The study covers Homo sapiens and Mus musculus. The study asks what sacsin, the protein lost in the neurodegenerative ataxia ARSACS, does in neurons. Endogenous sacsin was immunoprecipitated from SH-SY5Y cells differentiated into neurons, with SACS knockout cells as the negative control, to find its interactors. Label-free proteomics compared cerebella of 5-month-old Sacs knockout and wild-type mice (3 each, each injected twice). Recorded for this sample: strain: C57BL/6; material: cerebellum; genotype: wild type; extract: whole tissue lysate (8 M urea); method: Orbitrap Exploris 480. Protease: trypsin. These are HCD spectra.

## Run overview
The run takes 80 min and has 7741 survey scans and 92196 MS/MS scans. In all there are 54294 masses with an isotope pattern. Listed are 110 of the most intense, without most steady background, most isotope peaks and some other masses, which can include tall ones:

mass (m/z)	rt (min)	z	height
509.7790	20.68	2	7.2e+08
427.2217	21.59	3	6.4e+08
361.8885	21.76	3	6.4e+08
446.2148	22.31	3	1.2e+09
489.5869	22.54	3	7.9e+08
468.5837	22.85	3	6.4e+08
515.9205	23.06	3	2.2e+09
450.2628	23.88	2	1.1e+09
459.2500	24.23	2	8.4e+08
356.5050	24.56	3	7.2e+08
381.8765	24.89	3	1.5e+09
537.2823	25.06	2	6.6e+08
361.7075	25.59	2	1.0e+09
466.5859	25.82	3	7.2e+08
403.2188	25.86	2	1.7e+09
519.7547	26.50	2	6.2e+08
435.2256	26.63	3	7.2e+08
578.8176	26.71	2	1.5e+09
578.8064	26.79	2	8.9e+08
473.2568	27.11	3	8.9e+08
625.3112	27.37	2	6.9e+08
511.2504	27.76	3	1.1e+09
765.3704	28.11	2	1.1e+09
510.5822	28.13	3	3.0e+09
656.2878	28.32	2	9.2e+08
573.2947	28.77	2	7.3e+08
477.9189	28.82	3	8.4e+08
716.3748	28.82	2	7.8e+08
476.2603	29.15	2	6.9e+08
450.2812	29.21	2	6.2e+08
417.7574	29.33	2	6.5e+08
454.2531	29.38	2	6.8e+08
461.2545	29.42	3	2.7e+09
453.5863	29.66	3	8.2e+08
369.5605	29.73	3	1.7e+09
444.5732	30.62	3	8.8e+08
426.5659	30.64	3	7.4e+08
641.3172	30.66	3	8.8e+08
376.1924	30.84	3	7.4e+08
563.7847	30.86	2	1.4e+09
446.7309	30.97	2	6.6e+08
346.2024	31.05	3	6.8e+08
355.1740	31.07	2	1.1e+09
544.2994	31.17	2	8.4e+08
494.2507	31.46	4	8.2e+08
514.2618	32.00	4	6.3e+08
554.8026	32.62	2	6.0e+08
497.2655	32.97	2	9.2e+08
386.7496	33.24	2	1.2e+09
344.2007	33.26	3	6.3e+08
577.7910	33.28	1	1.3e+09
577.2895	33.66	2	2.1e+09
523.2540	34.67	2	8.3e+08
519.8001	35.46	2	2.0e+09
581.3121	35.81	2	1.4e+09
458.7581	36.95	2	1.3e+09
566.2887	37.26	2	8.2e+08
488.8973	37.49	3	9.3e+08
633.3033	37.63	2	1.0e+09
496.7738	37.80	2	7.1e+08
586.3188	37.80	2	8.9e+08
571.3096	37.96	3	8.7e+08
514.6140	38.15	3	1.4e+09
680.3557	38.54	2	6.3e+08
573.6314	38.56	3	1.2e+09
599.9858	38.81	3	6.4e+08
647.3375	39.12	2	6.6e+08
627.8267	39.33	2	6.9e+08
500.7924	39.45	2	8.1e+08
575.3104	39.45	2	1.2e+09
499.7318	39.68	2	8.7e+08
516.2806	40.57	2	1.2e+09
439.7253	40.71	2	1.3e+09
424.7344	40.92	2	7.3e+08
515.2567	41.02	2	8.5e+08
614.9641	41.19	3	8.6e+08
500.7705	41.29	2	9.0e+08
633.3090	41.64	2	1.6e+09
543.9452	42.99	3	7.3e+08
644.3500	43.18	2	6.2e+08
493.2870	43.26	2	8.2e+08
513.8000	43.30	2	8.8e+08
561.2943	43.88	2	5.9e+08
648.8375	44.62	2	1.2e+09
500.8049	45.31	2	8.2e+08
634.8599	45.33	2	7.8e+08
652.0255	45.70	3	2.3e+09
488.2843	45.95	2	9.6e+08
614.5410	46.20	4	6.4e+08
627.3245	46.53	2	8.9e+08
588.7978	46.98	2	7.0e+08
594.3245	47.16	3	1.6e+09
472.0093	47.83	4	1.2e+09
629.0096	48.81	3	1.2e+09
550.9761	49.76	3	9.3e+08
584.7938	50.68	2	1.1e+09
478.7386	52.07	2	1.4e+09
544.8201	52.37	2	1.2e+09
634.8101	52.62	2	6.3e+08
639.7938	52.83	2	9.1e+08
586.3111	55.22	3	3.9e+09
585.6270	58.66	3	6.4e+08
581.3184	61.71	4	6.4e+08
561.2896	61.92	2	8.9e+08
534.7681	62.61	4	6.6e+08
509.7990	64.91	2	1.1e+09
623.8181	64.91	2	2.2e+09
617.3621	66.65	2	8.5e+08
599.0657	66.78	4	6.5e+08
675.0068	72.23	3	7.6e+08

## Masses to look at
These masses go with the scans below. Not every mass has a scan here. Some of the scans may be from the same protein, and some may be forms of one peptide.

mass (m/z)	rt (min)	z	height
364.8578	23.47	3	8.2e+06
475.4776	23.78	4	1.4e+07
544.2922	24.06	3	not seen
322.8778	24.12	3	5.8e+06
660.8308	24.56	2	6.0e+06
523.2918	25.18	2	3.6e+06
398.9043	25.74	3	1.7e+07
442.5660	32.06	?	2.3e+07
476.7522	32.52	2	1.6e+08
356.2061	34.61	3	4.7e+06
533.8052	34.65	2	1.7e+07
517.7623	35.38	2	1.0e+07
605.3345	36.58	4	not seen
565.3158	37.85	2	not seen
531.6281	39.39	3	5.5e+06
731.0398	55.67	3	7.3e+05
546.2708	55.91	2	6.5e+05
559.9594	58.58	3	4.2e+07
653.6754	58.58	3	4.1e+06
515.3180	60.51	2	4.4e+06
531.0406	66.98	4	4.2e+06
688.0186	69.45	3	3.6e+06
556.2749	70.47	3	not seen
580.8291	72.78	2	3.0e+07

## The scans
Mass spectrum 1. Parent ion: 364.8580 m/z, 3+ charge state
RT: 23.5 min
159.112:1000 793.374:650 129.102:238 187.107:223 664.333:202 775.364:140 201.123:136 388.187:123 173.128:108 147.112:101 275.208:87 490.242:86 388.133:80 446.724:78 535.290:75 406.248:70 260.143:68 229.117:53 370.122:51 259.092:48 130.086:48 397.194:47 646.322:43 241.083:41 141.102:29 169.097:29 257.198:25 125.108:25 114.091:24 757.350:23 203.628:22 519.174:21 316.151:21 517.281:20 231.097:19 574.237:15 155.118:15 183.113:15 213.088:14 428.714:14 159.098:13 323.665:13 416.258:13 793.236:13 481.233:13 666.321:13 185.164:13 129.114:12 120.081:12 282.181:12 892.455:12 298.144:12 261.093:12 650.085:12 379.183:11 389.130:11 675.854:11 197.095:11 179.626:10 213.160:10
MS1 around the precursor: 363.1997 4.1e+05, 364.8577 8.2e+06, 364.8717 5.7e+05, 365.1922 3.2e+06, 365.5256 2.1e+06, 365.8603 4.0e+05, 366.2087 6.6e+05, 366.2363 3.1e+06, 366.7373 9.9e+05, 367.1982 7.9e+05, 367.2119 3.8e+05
Fragment matches: 129.10 = y1-H2O, 130.09 = y1-NH3, 147.11 = y1, 159.11 = SV-CO internal, 169.10 = SV-H2O internal, 173.13 = a2, 183.11 = b2-H2O, 187.11 = SV internal, 201.12 = b2, 203.63 = y3++, 229.12 = VE internal, 231.10 = EE-CO internal, 241.08 = EE-H2O internal, 257.20 = y2-H2O, 259.09 = EE internal, 260.14 = MK internal, 275.21 = y2, 282.18 = b3-H2O, 316.15 = SVE internal, 323.67 = y5-H2O++, 370.12 = EEE-H2O internal, 388.13 = EEE internal, 388.19 = y6-H2O++, 397.19 = y6++, 406.25 = y3, 446.72 = y7++, 481.23 = y8-H2O++, 490.24 = y8++, 517.28 = y4-H2O, 519.17 = EEEM internal, 535.29 = y4, 646.32 = y5-H2O, 664.33 = y5, 775.36 = y6-H2O, 793.37 = y6
Putative peptide: LSVEEEMKK
Match confidence: firm, 99%

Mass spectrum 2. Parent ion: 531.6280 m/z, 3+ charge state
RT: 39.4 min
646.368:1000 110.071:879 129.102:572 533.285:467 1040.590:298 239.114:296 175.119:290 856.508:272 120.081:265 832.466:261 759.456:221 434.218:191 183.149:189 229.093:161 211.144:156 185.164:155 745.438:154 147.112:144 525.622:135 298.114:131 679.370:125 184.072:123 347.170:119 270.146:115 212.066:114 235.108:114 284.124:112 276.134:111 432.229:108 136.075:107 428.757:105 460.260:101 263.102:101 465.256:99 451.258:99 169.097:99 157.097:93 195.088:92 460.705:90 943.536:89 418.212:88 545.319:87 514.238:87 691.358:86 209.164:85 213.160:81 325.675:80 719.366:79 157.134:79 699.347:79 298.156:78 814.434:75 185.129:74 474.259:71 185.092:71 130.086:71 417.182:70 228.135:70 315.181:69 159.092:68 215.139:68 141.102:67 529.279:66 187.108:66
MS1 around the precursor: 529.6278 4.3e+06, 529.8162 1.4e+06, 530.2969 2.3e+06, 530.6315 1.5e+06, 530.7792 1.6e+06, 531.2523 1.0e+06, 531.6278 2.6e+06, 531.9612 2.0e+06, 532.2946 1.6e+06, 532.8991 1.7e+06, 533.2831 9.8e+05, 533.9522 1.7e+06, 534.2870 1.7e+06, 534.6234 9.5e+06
Fragment matches: 110.07 = Imm-H, 157.10 = PS-CO internal, 159.09 = Imm-W, 175.12 = y1, 183.15 = PL-CO internal, 185.09 = PS internal, 185.16 = IV-CO internal, 211.14 = PL internal, 213.16 = IV internal, 239.11 = b2, 315.18 = WK internal, 325.68 = b5++, 428.76 = y7++, 434.22 = y3, 465.26 = b8-H2O++, 474.26 = b8++, 525.62 = p-H2O+++, 533.29 = y4, 646.37 = y5, 719.37 = b6-H2O, 759.46 = y6, 856.51 = y7, 943.54 = y8, 1040.59 = y9
Putative peptide: HTWKPSPLIVMQR
Match confidence: firm, 99%

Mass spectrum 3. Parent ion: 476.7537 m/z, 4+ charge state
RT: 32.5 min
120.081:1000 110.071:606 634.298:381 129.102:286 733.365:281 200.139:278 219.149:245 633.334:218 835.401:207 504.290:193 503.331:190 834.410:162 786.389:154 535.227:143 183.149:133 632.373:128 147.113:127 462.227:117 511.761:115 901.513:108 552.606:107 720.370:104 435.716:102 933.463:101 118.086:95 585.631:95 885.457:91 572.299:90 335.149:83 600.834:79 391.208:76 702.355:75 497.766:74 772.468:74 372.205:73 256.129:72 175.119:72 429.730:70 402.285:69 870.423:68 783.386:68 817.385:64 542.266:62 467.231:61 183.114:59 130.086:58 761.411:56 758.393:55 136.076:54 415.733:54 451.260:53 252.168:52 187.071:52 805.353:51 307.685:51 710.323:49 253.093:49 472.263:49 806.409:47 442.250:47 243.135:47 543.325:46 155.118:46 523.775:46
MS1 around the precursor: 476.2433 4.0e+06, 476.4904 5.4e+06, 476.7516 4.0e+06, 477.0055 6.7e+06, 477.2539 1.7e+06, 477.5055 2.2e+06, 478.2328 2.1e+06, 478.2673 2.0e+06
Fragment matches: -
Putative peptide: none found

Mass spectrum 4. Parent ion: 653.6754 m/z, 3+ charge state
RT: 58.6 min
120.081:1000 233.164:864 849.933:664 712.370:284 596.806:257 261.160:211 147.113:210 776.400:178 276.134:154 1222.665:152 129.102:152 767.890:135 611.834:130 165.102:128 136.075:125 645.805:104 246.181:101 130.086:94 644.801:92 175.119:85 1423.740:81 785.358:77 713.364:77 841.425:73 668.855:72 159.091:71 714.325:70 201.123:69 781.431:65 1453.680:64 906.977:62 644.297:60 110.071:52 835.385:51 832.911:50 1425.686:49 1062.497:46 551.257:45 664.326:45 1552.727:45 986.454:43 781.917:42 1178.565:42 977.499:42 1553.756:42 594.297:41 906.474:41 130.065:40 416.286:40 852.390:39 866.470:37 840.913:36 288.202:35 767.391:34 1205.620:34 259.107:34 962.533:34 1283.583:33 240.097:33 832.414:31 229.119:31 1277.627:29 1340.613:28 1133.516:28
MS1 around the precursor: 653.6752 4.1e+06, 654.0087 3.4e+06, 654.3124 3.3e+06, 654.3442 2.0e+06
Fragment matches: 120.08 = Imm-F, 129.10 = y1-H2O, 130.09 = y1-NH3, 136.08 = Imm-Y, 147.11 = y1, 233.16 = a2, 246.18 = y2, 261.16 = b2, 276.13 = FQ internal, 416.29 = y4, 611.83 = y10++, 668.86 = y11++, 712.37 = y12++, 767.39 = y13-H2O++, 767.89 = y13-NH3++, 776.40 = y13++, 841.43 = y14-NH3++, 849.93 = y14++, 906.47 = y15++, 906.98 = y15++ 13C, 962.53 = y8, 1205.62 = y10-NH3, 1222.67 = y10, 1423.74 = y12
Putative peptide: FIFQSNPYFRNEGLVK
Match confidence: firm, 99%

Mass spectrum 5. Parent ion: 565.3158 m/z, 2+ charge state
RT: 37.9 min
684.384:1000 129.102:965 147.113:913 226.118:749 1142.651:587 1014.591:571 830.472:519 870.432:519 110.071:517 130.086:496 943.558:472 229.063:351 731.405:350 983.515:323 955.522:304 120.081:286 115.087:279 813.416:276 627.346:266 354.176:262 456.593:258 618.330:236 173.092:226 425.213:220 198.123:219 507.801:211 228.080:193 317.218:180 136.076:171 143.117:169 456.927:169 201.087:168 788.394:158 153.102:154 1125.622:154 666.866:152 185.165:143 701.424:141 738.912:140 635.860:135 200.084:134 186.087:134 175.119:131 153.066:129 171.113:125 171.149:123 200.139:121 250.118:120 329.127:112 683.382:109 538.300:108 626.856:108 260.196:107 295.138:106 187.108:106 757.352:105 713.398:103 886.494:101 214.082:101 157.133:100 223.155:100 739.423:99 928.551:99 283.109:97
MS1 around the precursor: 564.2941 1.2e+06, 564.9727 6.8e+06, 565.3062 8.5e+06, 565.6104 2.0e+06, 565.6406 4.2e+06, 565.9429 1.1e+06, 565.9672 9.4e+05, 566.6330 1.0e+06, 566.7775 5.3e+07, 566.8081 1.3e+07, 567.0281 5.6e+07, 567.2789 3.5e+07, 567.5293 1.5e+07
Fragment matches: 129.10 = y1-H2O, 130.09 = y1-NH3, 147.11 = y1, 260.20 = y2, 317.22 = y3, 507.80 = y9++, 813.42 = b7, 830.47 = y7, 870.43 = b8, 943.56 = y8, 955.52 = a9, 983.52 = b9, 1014.59 = y9
Putative peptide: DALREVEGLK
Match confidence: fair, 65%
Could also be: DAIREVEGLK (speculative, 30%)

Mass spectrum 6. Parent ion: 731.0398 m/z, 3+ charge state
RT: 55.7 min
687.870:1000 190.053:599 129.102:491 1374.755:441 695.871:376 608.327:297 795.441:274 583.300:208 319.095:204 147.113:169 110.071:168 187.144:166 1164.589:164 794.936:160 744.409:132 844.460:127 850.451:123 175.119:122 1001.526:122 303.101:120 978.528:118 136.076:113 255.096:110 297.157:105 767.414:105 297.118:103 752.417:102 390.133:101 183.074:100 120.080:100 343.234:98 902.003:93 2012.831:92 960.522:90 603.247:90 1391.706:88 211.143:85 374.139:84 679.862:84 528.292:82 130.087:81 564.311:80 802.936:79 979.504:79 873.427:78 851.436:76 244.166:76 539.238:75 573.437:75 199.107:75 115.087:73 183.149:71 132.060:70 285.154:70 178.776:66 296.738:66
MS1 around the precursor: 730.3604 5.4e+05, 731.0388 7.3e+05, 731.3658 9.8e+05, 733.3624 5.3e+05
Fragment matches: 110.07 = Imm-H, 175.12 = y1, 183.15 = IP-CO internal, 190.05 = b1, 211.14 = IP internal, 255.10 = b2-CH4SO, 285.15 = ANV internal, 319.10 = b2, 390.13 = b3, 603.25 = b5, 608.33 = y6, 687.87 = y12++, 744.41 = y13++, 767.41 = PIWQNK internal, 794.94 = y14++, 795.44 = y14++ 13C, 844.46 = y15++, 850.45 = y8, 978.53 = y9, 1001.53 = y18++, 1164.59 = y10, 1374.76 = y12
Putative peptide: (+42.01)-M(+15.99)EANVTIPIWQNKPHGAAR
Match confidence: firm, 99%

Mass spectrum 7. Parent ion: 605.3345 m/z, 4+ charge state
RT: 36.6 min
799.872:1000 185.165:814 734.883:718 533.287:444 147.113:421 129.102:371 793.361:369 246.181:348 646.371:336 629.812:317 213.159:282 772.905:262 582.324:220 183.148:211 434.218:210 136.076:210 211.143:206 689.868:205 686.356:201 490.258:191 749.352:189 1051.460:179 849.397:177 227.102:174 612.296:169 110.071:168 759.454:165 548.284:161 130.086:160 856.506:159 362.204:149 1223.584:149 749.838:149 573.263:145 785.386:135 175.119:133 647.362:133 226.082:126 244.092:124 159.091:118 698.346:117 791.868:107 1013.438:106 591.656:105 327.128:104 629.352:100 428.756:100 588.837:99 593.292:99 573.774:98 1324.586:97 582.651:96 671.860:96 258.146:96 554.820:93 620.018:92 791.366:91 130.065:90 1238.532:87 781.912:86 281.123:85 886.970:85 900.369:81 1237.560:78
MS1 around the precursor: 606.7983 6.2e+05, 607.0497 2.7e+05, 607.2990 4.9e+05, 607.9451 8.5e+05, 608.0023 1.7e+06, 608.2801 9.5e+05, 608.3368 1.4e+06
Compared with scan 2, the neutral mass is about 825.45 Da heavier. Shared peaks include scan 2's y1, y3, y4, y5, y6, y7 and y7++.
Fragment matches: 110.07 = Imm-H, 159.09 = Imm-W, 175.12 = y1, 428.76 = y7++, 434.22 = y3, 533.29 = y4, 554.82 = y18++++, 591.66 = b15+++, 629.35 = b16+++, 646.37 = y5, 689.87 = b11++, 759.45 = y6, 772.91 = b13-H2O++, 781.91 = b13++, 856.51 = y7
Putative peptide: SDTRPLRHTWKPSPLIVMQR
Match confidence: good, 90%

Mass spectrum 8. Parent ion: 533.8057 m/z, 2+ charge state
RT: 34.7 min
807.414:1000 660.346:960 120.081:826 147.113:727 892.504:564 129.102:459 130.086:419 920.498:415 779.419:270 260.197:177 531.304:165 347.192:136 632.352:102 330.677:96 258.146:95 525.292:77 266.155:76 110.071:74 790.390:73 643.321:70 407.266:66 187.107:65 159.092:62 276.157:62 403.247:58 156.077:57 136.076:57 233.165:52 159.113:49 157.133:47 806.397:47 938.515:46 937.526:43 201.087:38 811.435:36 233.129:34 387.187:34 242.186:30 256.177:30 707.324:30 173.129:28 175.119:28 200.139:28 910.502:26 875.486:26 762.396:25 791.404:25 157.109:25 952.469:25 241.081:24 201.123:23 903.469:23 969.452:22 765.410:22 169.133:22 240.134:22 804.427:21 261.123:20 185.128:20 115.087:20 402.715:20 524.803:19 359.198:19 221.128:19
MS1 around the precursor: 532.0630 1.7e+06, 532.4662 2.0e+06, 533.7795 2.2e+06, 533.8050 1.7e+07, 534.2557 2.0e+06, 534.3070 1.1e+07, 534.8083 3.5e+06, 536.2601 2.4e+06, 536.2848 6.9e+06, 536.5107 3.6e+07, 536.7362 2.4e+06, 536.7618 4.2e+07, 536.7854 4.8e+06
Fragment matches: 120.08 = Imm-F, 129.10 = y1-H2O, 130.09 = y1-NH3, 147.11 = y1, 242.19 = y2-H2O, 256.18 = b2, 260.20 = y2, 266.16 = b4++, 330.68 = b5++, 403.25 = b3, 407.27 = y3, 524.80 = p-H2O++, 525.29 = p-NH3++, 531.30 = b4, 632.35 = a5, 643.32 = b5-NH3, 660.35 = b5, 779.42 = a6, 790.39 = b6-NH3, 807.41 = b6, 811.44 = y6, 892.50 = a7, 903.47 = b7-NH3, 910.50 = y7, 920.50 = b7
Putative peptide: RVFQEFIK
Match confidence: firm, 99%

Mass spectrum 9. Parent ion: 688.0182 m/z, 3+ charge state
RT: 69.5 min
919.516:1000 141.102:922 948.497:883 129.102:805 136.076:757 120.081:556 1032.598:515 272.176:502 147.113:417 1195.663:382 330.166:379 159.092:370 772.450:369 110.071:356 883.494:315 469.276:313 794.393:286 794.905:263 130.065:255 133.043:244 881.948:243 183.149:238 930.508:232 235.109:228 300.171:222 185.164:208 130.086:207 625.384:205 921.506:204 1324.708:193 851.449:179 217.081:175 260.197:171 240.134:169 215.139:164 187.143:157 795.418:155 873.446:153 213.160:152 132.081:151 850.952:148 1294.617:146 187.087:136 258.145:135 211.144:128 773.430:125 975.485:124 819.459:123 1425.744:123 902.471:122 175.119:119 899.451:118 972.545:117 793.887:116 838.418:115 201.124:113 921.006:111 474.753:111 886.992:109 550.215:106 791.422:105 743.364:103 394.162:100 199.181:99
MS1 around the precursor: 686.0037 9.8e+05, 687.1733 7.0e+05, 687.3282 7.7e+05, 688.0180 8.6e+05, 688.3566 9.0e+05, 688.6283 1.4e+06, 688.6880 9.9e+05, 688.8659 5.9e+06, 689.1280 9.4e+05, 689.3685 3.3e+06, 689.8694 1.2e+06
Fragment matches: 120.08 = Imm-F, 129.10 = y1-H2O, 130.09 = y1-NH3, 136.08 = Imm-Y, 147.11 = y1, 159.09 = Imm-W, 258.15 = y2-NH3, 272.18 = a2, 300.17 = b2, 394.16 = YTE internal, 469.28 = y4, 625.38 = y5, 772.45 = y6, 794.91 = y12++, 838.42 = y13++, 881.95 = y14++, 919.52 = y7, 1032.60 = y8, 1195.66 = y9, 1324.71 = y10, 1425.74 = y11
Putative peptide: IWSSYTEYIFFRPPQK
Match confidence: firm, 99%

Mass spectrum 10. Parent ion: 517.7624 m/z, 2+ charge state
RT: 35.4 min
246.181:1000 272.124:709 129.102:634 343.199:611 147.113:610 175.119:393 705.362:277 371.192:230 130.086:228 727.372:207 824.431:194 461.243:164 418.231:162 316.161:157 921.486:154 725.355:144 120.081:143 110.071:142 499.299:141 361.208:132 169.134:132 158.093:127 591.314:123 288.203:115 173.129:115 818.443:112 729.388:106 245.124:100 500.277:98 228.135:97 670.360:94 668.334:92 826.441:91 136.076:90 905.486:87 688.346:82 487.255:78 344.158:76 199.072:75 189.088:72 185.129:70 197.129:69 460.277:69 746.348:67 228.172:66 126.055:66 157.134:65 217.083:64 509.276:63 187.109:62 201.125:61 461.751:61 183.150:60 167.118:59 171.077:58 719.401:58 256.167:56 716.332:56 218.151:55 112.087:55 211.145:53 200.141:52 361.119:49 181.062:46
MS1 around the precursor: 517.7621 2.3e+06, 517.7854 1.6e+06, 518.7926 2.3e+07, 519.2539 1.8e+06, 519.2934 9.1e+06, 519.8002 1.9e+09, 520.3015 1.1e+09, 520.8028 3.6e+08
Fragment matches: 129.10 = y1-H2O, 130.09 = y1-NH3, 147.11 = y1, 189.09 = a2, 199.07 = b2-H2O, 217.08 = b2, 228.17 = y2-H2O, 246.18 = y2, 361.12 = NMD internal, 460.28 = y4, 591.31 = y5, 705.36 = y6, 818.44 = y7, 905.49 = y8
Putative peptide: ESLNMDVVK
Match confidence: firm, 98%

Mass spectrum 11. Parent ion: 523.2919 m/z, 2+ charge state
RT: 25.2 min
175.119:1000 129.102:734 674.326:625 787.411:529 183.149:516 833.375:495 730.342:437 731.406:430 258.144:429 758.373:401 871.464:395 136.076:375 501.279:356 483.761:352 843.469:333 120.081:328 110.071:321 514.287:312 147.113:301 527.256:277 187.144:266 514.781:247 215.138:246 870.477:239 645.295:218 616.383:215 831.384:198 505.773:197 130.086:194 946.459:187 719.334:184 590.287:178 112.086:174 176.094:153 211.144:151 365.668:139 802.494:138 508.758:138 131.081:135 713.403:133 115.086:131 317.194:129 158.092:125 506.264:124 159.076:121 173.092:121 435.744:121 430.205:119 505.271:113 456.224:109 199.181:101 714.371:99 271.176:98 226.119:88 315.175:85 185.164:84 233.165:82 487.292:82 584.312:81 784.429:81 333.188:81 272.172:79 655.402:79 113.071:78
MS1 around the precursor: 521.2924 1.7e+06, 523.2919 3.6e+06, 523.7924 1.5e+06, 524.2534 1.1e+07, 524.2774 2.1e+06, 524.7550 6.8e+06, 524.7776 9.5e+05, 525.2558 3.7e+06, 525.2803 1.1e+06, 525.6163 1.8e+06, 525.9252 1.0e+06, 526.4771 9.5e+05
Fragment matches: 112.09 = Imm-R-NH3, 131.08 = a2, 158.09 = y1-NH3, 159.08 = b2, 175.12 = y1, 271.18 = y2-NH3, 315.18 = b3, 430.21 = b4, 435.74 = y7-NH3++, 514.29 = p-H2O++, 514.78 = p-NH3++, 616.38 = y5, 645.30 = b6, 714.37 = y6-NH3, 731.41 = y6, 758.37 = b7, 843.47 = a8, 870.48 = y7-NH3, 871.46 = b8
Putative peptide: GTRDNTLIR
Match confidence: firm, 99%

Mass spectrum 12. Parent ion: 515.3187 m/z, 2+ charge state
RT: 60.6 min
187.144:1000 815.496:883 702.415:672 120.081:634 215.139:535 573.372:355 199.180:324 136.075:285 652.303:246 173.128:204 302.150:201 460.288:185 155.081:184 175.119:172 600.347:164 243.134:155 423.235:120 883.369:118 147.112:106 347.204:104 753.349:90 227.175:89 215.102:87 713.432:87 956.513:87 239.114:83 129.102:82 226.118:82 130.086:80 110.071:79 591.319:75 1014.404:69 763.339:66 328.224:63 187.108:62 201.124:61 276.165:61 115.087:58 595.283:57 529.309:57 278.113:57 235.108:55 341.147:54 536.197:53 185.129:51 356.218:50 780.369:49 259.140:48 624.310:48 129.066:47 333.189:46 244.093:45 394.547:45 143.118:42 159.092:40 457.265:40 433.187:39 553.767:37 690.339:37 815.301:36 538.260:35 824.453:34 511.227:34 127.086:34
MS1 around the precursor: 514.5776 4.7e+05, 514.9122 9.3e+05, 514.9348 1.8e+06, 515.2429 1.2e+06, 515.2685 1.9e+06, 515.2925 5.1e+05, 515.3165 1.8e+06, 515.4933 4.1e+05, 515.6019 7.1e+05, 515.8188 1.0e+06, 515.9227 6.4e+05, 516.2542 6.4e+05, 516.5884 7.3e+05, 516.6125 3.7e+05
Fragment matches: 175.12 = y1, 185.13 = LA internal, 187.14 = a2, 199.18 = LI-CO internal, 215.14 = b2, 227.18 = LI internal, 243.13 = IE internal, 259.14 = y2-NH3, 276.17 = y2, 328.22 = b3, 347.20 = y3, 356.22 = LIE internal, 457.27 = b4, 460.29 = y4, 573.37 = y5, 702.42 = y6, 815.50 = y7
Putative peptide: TLIEILATR
Match confidence: firm, 99%

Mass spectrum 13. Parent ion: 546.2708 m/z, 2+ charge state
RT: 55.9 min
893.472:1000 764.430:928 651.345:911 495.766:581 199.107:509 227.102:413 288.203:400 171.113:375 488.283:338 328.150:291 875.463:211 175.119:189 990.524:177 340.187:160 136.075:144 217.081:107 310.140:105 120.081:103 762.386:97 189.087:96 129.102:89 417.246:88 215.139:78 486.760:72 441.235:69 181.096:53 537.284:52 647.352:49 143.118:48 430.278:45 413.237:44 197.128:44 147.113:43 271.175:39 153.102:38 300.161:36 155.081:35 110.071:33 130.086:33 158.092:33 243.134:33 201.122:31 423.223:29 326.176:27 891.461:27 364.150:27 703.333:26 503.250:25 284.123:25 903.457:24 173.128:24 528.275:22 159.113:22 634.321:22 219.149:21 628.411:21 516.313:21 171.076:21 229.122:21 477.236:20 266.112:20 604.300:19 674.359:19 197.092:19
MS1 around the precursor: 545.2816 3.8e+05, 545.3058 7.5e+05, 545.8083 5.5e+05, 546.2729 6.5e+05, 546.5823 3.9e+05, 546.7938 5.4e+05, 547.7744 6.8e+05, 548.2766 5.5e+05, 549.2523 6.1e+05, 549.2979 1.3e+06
Fragment matches: 158.09 = y1-NH3, 175.12 = y1, 189.09 = a2, 217.08 = b2, 271.18 = y2-NH3, 288.20 = y2, 516.31 = y4, 647.35 = y5, 762.39 = y6, 875.46 = y7
Putative peptide: SELDMLDIR
Match confidence: good, 90%

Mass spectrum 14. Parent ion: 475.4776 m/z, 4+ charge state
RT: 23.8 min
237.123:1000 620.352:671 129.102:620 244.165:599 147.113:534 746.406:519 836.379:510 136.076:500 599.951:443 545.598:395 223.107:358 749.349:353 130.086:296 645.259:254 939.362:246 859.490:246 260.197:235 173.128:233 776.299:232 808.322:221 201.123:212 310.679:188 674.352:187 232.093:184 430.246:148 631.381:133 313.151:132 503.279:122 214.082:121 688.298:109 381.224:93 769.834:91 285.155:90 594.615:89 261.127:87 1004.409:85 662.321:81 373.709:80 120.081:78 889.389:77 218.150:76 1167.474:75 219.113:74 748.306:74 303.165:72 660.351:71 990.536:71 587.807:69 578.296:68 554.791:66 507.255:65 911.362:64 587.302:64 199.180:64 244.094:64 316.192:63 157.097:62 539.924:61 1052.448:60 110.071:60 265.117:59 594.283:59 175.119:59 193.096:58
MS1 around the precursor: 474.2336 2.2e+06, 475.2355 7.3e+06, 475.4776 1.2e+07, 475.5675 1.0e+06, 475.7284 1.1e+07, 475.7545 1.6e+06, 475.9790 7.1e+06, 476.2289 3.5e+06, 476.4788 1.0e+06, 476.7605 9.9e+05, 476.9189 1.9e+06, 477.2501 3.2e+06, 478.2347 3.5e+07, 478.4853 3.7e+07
Fragment matches: 129.10 = y1-H2O, 130.09 = y1-NH3, 136.08 = Imm-Y, 147.11 = y1, 237.12 = a2, 260.20 = y2, 265.12 = b2, 316.19 = y5++, 373.71 = y6++, 430.25 = y7++, 503.28 = y4, 507.26 = y13+++, 545.60 = y14+++, 599.95 = y15+++, 631.38 = y5, 746.41 = y6, 859.49 = y7, 990.54 = y8
Putative peptide: TYDRDNSGMIDKNELK
Match confidence: firm, 99%

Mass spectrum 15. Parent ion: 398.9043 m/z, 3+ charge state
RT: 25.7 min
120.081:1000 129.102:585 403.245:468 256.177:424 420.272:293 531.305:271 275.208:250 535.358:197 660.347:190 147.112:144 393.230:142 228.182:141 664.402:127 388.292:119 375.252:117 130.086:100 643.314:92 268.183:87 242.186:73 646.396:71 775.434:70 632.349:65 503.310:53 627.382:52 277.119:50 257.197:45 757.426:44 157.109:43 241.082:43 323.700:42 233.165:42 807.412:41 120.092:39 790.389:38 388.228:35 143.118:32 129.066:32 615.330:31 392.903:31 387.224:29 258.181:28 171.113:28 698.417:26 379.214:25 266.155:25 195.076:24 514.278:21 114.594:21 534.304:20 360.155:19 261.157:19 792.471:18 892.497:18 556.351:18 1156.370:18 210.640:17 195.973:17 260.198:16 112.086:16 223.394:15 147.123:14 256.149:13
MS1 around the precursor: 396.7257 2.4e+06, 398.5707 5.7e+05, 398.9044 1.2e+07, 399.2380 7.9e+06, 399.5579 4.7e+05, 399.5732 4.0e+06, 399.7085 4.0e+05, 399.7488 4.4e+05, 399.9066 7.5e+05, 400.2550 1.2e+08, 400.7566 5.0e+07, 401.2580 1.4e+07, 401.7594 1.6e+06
Relative to scan 8, the neutral mass is about 128.09 Da heavier. The peaks in common include that scan's b2, b3, b4, b4++, b5, b6 and y1. Shifted by that mass: that scan's y2 to 388.29 (y3 here), y3 to 535.36 (y4 here).
Fragment matches: 112.09 = Imm-R-NH3, 120.08 = b2-NH3++, 129.10 = y1-H2O, 130.09 = y1-NH3, 147.11 = y1, 228.18 = a2, 242.19 = IK internal, 256.18 = b2, 257.20 = y2-H2O, 258.18 = y2-NH3, 266.16 = b4++, 268.18 = y4++, 275.21 = y2, 277.12 = EF internal, 323.70 = y5-H2O++, 375.25 = a3, 388.29 = y3, 392.90 = p-H2O+++, 393.23 = p-NH3+++, 403.25 = b3, 503.31 = a4, 514.28 = b4-NH3, 531.31 = b4, 535.36 = y4, 632.35 = a5, 643.31 = b5-NH3, 646.40 = y5-H2O, 660.35 = b5, 664.40 = y5, 775.43 = y6-NH3, 790.39 = b6-NH3, 807.41 = b6
Putative peptide: RVFQEFIKK
Match confidence: firm, 99%

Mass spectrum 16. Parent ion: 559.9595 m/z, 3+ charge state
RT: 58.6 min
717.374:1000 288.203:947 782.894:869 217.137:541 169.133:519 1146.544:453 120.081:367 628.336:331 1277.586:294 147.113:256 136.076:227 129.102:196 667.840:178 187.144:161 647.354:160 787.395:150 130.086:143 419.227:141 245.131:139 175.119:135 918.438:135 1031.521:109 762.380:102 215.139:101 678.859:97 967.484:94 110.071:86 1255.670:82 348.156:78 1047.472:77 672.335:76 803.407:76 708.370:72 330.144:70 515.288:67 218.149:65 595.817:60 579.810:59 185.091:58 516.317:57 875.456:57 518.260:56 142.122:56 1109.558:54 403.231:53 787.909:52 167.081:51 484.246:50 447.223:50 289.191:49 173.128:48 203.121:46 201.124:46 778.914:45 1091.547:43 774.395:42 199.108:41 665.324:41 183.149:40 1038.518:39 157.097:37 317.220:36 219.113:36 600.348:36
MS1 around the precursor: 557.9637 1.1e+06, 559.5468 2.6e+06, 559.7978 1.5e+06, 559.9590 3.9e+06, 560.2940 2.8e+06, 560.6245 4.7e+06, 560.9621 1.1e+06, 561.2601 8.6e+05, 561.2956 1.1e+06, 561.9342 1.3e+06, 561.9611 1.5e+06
Compared with scan 13, the neutral mass is about 586.33 Da heavier. Recurring here: scan 13's y1, y2, y4, y5 and y6. Moved by the same mass: that scan's b2 to 803.41 (b7 here).
Fragment matches: 175.12 = y1, 217.14 = a2, 245.13 = b2, 288.20 = y2, 403.23 = y3, 516.32 = y4, 647.35 = y5, 667.84 = y11++, 708.37 = y12-H2O++, 717.37 = y12++, 762.38 = y6, 782.89 = y13++, 803.41 = b7, 1031.52 = b9, 1091.55 = y9
Putative peptide: IMVSRSELDMLDIR
Match confidence: firm, 99%

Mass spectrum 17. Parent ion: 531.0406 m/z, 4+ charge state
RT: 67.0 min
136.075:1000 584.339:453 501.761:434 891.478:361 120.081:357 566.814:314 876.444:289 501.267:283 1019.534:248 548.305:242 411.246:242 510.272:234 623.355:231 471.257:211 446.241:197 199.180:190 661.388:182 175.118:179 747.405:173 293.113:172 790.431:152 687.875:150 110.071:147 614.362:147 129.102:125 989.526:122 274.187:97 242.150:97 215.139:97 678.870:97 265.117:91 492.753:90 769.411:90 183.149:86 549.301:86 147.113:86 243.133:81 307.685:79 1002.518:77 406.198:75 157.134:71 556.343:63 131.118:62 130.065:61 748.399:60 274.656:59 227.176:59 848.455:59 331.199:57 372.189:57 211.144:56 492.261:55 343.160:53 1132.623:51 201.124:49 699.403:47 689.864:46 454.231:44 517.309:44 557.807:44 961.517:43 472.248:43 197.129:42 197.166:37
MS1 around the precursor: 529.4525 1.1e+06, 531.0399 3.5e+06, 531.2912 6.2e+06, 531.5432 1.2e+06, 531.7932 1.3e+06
Fragment matches: 110.07 = Imm-H, 120.08 = b2-H2O++, 136.08 = Imm-Y, 175.12 = y1, 199.18 = LI-CO internal, 215.14 = EL-CO internal, 227.18 = LI internal, 242.15 = IQ internal, 243.13 = EL internal, 265.12 = YE-CO internal, 274.19 = y2, 274.66 = y4++, 293.11 = YE internal, 331.20 = y5++, 343.16 = QDV internal, 372.19 = b3, 406.20 = IYE internal, 411.25 = y3, 446.24 = y7++, 454.23 = b4-NH3, 471.26 = b4, 501.27 = y8-H2O++, 501.76 = y8-NH3++, 510.27 = y8++, 548.31 = y4, 556.34 = a5, 557.81 = y9-H2O++, 566.81 = y9++, 584.34 = b5, 623.36 = y10++, 661.39 = y5, 678.87 = y11-H2O++, 687.88 = y11++, 747.41 = b6, 769.41 = y12++, 790.43 = y6, 848.46 = a7, 876.44 = b7, 891.48 = y7, 989.53 = b8, 1002.52 = y8-NH3, 1019.53 = y8, 1132.62 = y9
Putative peptide: KQDVIYELIQTELHHVR
Match confidence: firm, 99%

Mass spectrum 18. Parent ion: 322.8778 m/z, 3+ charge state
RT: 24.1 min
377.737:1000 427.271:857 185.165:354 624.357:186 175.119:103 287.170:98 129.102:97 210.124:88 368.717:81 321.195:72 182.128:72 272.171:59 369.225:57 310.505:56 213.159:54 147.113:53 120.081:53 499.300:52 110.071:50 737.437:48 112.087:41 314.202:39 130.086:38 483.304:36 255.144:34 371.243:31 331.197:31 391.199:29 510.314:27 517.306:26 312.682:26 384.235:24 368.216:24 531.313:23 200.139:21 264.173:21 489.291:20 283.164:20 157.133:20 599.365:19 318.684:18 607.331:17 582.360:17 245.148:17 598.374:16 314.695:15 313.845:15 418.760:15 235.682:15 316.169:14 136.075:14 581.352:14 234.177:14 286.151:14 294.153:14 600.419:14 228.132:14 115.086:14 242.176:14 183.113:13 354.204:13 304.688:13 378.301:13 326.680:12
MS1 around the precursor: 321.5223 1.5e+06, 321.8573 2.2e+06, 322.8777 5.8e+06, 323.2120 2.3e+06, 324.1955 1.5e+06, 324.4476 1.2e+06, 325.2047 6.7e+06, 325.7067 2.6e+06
Fragment matches: 112.09 = Imm-R-NH3, 175.12 = y1, 185.17 = a2, 200.14 = IN-CO internal, 213.16 = b2, 228.13 = IN internal, 255.14 = y2-NH3, 264.17 = y4++, 272.17 = y2, 312.68 = y5-NH3++, 321.20 = y5++, 369.23 = y6-NH3++, 371.24 = y3, 377.74 = y6++, 384.24 = INR internal, 418.76 = y7-NH3++, 427.27 = y7++, 483.30 = VINR internal, 510.31 = y4-NH3, 624.36 = y5-NH3, 737.44 = y6-NH3
Putative peptide: LVINRVPR
Match confidence: firm, 99%

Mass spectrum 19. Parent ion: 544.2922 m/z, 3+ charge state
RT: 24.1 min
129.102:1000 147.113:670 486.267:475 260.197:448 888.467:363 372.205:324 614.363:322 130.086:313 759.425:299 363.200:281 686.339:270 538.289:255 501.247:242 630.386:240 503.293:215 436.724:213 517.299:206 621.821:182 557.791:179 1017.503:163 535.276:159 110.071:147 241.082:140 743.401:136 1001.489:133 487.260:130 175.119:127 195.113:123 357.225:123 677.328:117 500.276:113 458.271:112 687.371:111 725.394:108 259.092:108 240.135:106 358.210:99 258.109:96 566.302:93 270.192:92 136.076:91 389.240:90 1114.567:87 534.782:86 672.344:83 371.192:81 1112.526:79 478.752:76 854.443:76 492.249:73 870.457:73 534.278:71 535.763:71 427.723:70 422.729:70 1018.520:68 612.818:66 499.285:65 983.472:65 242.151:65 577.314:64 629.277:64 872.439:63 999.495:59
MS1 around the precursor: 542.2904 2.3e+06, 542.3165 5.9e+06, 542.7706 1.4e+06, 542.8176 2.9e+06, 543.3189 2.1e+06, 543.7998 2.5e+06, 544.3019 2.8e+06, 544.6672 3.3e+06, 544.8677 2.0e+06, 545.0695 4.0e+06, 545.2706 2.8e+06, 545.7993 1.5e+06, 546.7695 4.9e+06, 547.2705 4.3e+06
Fragment matches: 129.10 = y1-H2O, 130.09 = y1-NH3, 147.11 = y1, 241.08 = EE-H2O internal, 242.15 = IQ internal, 258.11 = QE internal, 259.09 = EE internal, 260.20 = y2, 270.19 = b2, 357.23 = b3, 363.20 = b6-H2O++, 371.19 = EIQ internal, 372.21 = b6++, 389.24 = y3, 427.72 = b7-H2O++, 436.72 = b7++, 458.27 = a4, 486.27 = b4, 492.25 = b8-H2O++, 499.29 = y4-H2O, 500.28 = y4-NH3, 501.25 = b8++, 517.30 = y4, 538.29 = p-H2O+++, 557.79 = b9++, 612.82 = b10-H2O++, 614.36 = b5, 621.82 = b10++, 630.39 = y5, 672.34 = y11-H2O++, 677.33 = b11-H2O++, 686.34 = b11++, 725.39 = b6-H2O, 743.40 = b6, 759.43 = y6, 854.44 = b7-H2O, 870.46 = y7-H2O, 872.44 = b7, 888.47 = y7, 983.47 = b8-H2O, 999.50 = y8-H2O, 1001.49 = b8, 1017.50 = y8, 1114.57 = b9
Putative peptide: RLSEKEEEIQELK
Match confidence: firm, 99%

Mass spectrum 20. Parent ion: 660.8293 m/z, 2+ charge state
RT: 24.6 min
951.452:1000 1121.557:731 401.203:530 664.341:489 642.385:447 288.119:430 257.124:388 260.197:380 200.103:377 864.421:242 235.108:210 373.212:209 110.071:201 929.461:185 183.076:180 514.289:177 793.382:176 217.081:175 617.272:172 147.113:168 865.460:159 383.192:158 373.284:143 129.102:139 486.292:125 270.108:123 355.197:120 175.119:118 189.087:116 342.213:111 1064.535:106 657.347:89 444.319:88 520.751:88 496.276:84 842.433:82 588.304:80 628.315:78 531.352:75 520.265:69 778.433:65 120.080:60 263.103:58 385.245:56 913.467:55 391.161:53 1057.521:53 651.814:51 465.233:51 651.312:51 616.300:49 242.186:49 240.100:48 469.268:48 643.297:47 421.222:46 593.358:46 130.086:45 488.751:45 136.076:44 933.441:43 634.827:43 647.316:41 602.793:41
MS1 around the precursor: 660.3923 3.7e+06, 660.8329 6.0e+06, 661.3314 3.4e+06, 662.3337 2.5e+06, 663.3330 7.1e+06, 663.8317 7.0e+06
Fragment matches: 136.08 = Imm-Y, 175.12 = y1, 183.08 = b2-NH3, 200.10 = b2, 240.10 = b3-NH3, 257.12 = b3, 270.11 = SAE-H2O internal, 288.12 = SAE internal, 401.20 = ISAE internal, 421.22 = y3-H2O, 616.30 = y11-H2O++, 647.32 = y5-NH3, 664.34 = y5, 793.38 = y6, 864.42 = y7, 933.44 = y8-H2O, 951.45 = y8, 1064.54 = y9, 1121.56 = y10
Putative peptide: AQGISAEPQTYR
Match confidence: firm, 99%

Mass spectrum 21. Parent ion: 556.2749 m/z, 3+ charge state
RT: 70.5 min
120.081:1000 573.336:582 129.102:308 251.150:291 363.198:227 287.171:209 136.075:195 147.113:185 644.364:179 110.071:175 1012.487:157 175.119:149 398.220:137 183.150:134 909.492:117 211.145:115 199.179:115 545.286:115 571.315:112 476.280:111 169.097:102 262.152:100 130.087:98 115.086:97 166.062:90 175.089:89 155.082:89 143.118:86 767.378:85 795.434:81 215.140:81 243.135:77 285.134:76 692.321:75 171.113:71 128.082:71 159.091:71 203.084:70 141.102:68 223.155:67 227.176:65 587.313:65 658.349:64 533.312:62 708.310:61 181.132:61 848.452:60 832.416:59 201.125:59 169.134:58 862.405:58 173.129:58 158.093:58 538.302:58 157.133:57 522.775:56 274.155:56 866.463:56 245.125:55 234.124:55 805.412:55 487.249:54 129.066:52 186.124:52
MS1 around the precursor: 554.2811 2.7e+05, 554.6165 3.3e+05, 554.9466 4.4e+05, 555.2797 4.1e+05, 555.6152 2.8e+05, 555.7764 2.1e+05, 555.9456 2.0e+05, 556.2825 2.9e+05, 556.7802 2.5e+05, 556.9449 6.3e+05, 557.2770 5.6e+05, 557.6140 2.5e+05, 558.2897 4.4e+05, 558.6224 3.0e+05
Fragment matches: -
Putative peptide: none found

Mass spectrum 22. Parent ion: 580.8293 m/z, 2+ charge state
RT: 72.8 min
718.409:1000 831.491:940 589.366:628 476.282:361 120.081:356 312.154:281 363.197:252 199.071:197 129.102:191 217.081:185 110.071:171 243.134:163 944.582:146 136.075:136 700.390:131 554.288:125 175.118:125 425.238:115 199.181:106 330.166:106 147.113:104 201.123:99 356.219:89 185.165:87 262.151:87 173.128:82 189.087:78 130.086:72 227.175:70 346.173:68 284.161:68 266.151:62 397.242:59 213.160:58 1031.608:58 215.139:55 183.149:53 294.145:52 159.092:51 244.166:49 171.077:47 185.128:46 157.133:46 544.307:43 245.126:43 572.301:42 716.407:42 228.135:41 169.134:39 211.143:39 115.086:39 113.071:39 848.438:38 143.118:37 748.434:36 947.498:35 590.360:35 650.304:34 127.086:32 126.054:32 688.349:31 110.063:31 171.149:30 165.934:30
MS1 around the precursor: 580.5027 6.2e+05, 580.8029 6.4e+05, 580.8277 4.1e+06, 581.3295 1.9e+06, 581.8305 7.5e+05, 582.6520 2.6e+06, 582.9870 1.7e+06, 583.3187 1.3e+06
Fragment matches: 173.13 = SI-CO internal, 175.12 = y1, 189.09 = a2, 199.07 = b2-H2O, 199.18 = IL-CO internal, 201.12 = SI internal, 215.14 = IT internal, 217.08 = b2, 227.18 = IL internal, 243.13 = LE internal, 245.13 = y2-NH3, 262.15 = y2, 312.15 = b3-H2O, 330.17 = b3, 346.17 = y3-NH3, 356.22 = ILE internal, 363.20 = y3, 425.24 = b4-H2O, 476.28 = y4, 589.37 = y5, 718.41 = y6, 831.49 = y7, 944.58 = y8, 1031.61 = y9
Putative peptide: ESILELITSR
Match confidence: firm, 99%

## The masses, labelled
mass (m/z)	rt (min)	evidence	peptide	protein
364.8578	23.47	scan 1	LSVEEEMKK	Kctd8
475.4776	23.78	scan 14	TYDRDNSGMIDKNELK	Pdcd6
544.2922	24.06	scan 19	RLSEKEEEIQELK	Prkg1
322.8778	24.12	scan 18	LVINRVPR	Eipr1
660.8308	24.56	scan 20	AQGISAEPQTYR	Prkg1
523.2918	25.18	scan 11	GTRDNTLIR	Anxa6
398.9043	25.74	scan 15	RVFQEFIKK	Anxa6
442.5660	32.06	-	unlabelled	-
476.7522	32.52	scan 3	unlabelled	-
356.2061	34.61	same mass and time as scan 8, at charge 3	RVFQEFIK	Anxa6
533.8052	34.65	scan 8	RVFQEFIK	Anxa6
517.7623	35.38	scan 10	ESLNMDVVK	Klc1
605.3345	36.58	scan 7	SDTRPLRHTWKPSPLIVMQR	Mtfr1l
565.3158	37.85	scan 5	DALREVEGLK (I or L uncertain)	Arhgef2
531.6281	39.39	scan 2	HTWKPSPLIVMQR	Mtfr1l
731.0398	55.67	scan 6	(+42.01)-M(+15.99)EANVTIPIWQNKPHGAAR	Mtfr1l
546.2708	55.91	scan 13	SELDMLDIR	Anxa6
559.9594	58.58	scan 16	IMVSRSELDMLDIR	Anxa6
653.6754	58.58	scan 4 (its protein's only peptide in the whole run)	FIFQSNPYFRNEGLVK	Tspyl4 (rests on one peptide)
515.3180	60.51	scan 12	TLIEILATR	Anxa6
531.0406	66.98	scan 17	KQDVIYELIQTELHHVR	Arhgef2
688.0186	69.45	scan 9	IWSSYTEYIFFRPPQK	Kctd8
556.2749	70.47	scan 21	unlabelled	-
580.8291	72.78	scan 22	ESILELITSR	Anxa6

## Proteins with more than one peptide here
- Scans 1 and 9: 2 peptides of BTB/POZ domain-containing protein KCTD8 (Kctd8, Q50H33). These scans cover residues 313-328 and 437-445 of its 476 residues.
- Scans 2, 6 and 7: 3 peptides of Mitochondrial fission regulator 1-like (Mtfr1l, Q9CWE0). These scans cover residues 1-19 and 78-97 of its 289 residues.
- Scans 5 and 17: 2 peptides of Rho guanine nucleotide exchange factor 2 (Arhgef2, Q60875). These scans cover residues 237-253 and 658-667 of its 985 residues.
- Scans 8, 11, 12, 13, 15, 16 and 22: 7 peptides of Annexin A6 (Anxa6, P14824). These scans cover residues 41-50, 268-290, 457-465 and 561-569 of its 673 residues.
- Scans 19 and 20: 2 peptides of cGMP-dependent protein kinase 1 (Prkg1, P0C605). These scans cover residues 25-37 and 61-72 of its 671 residues.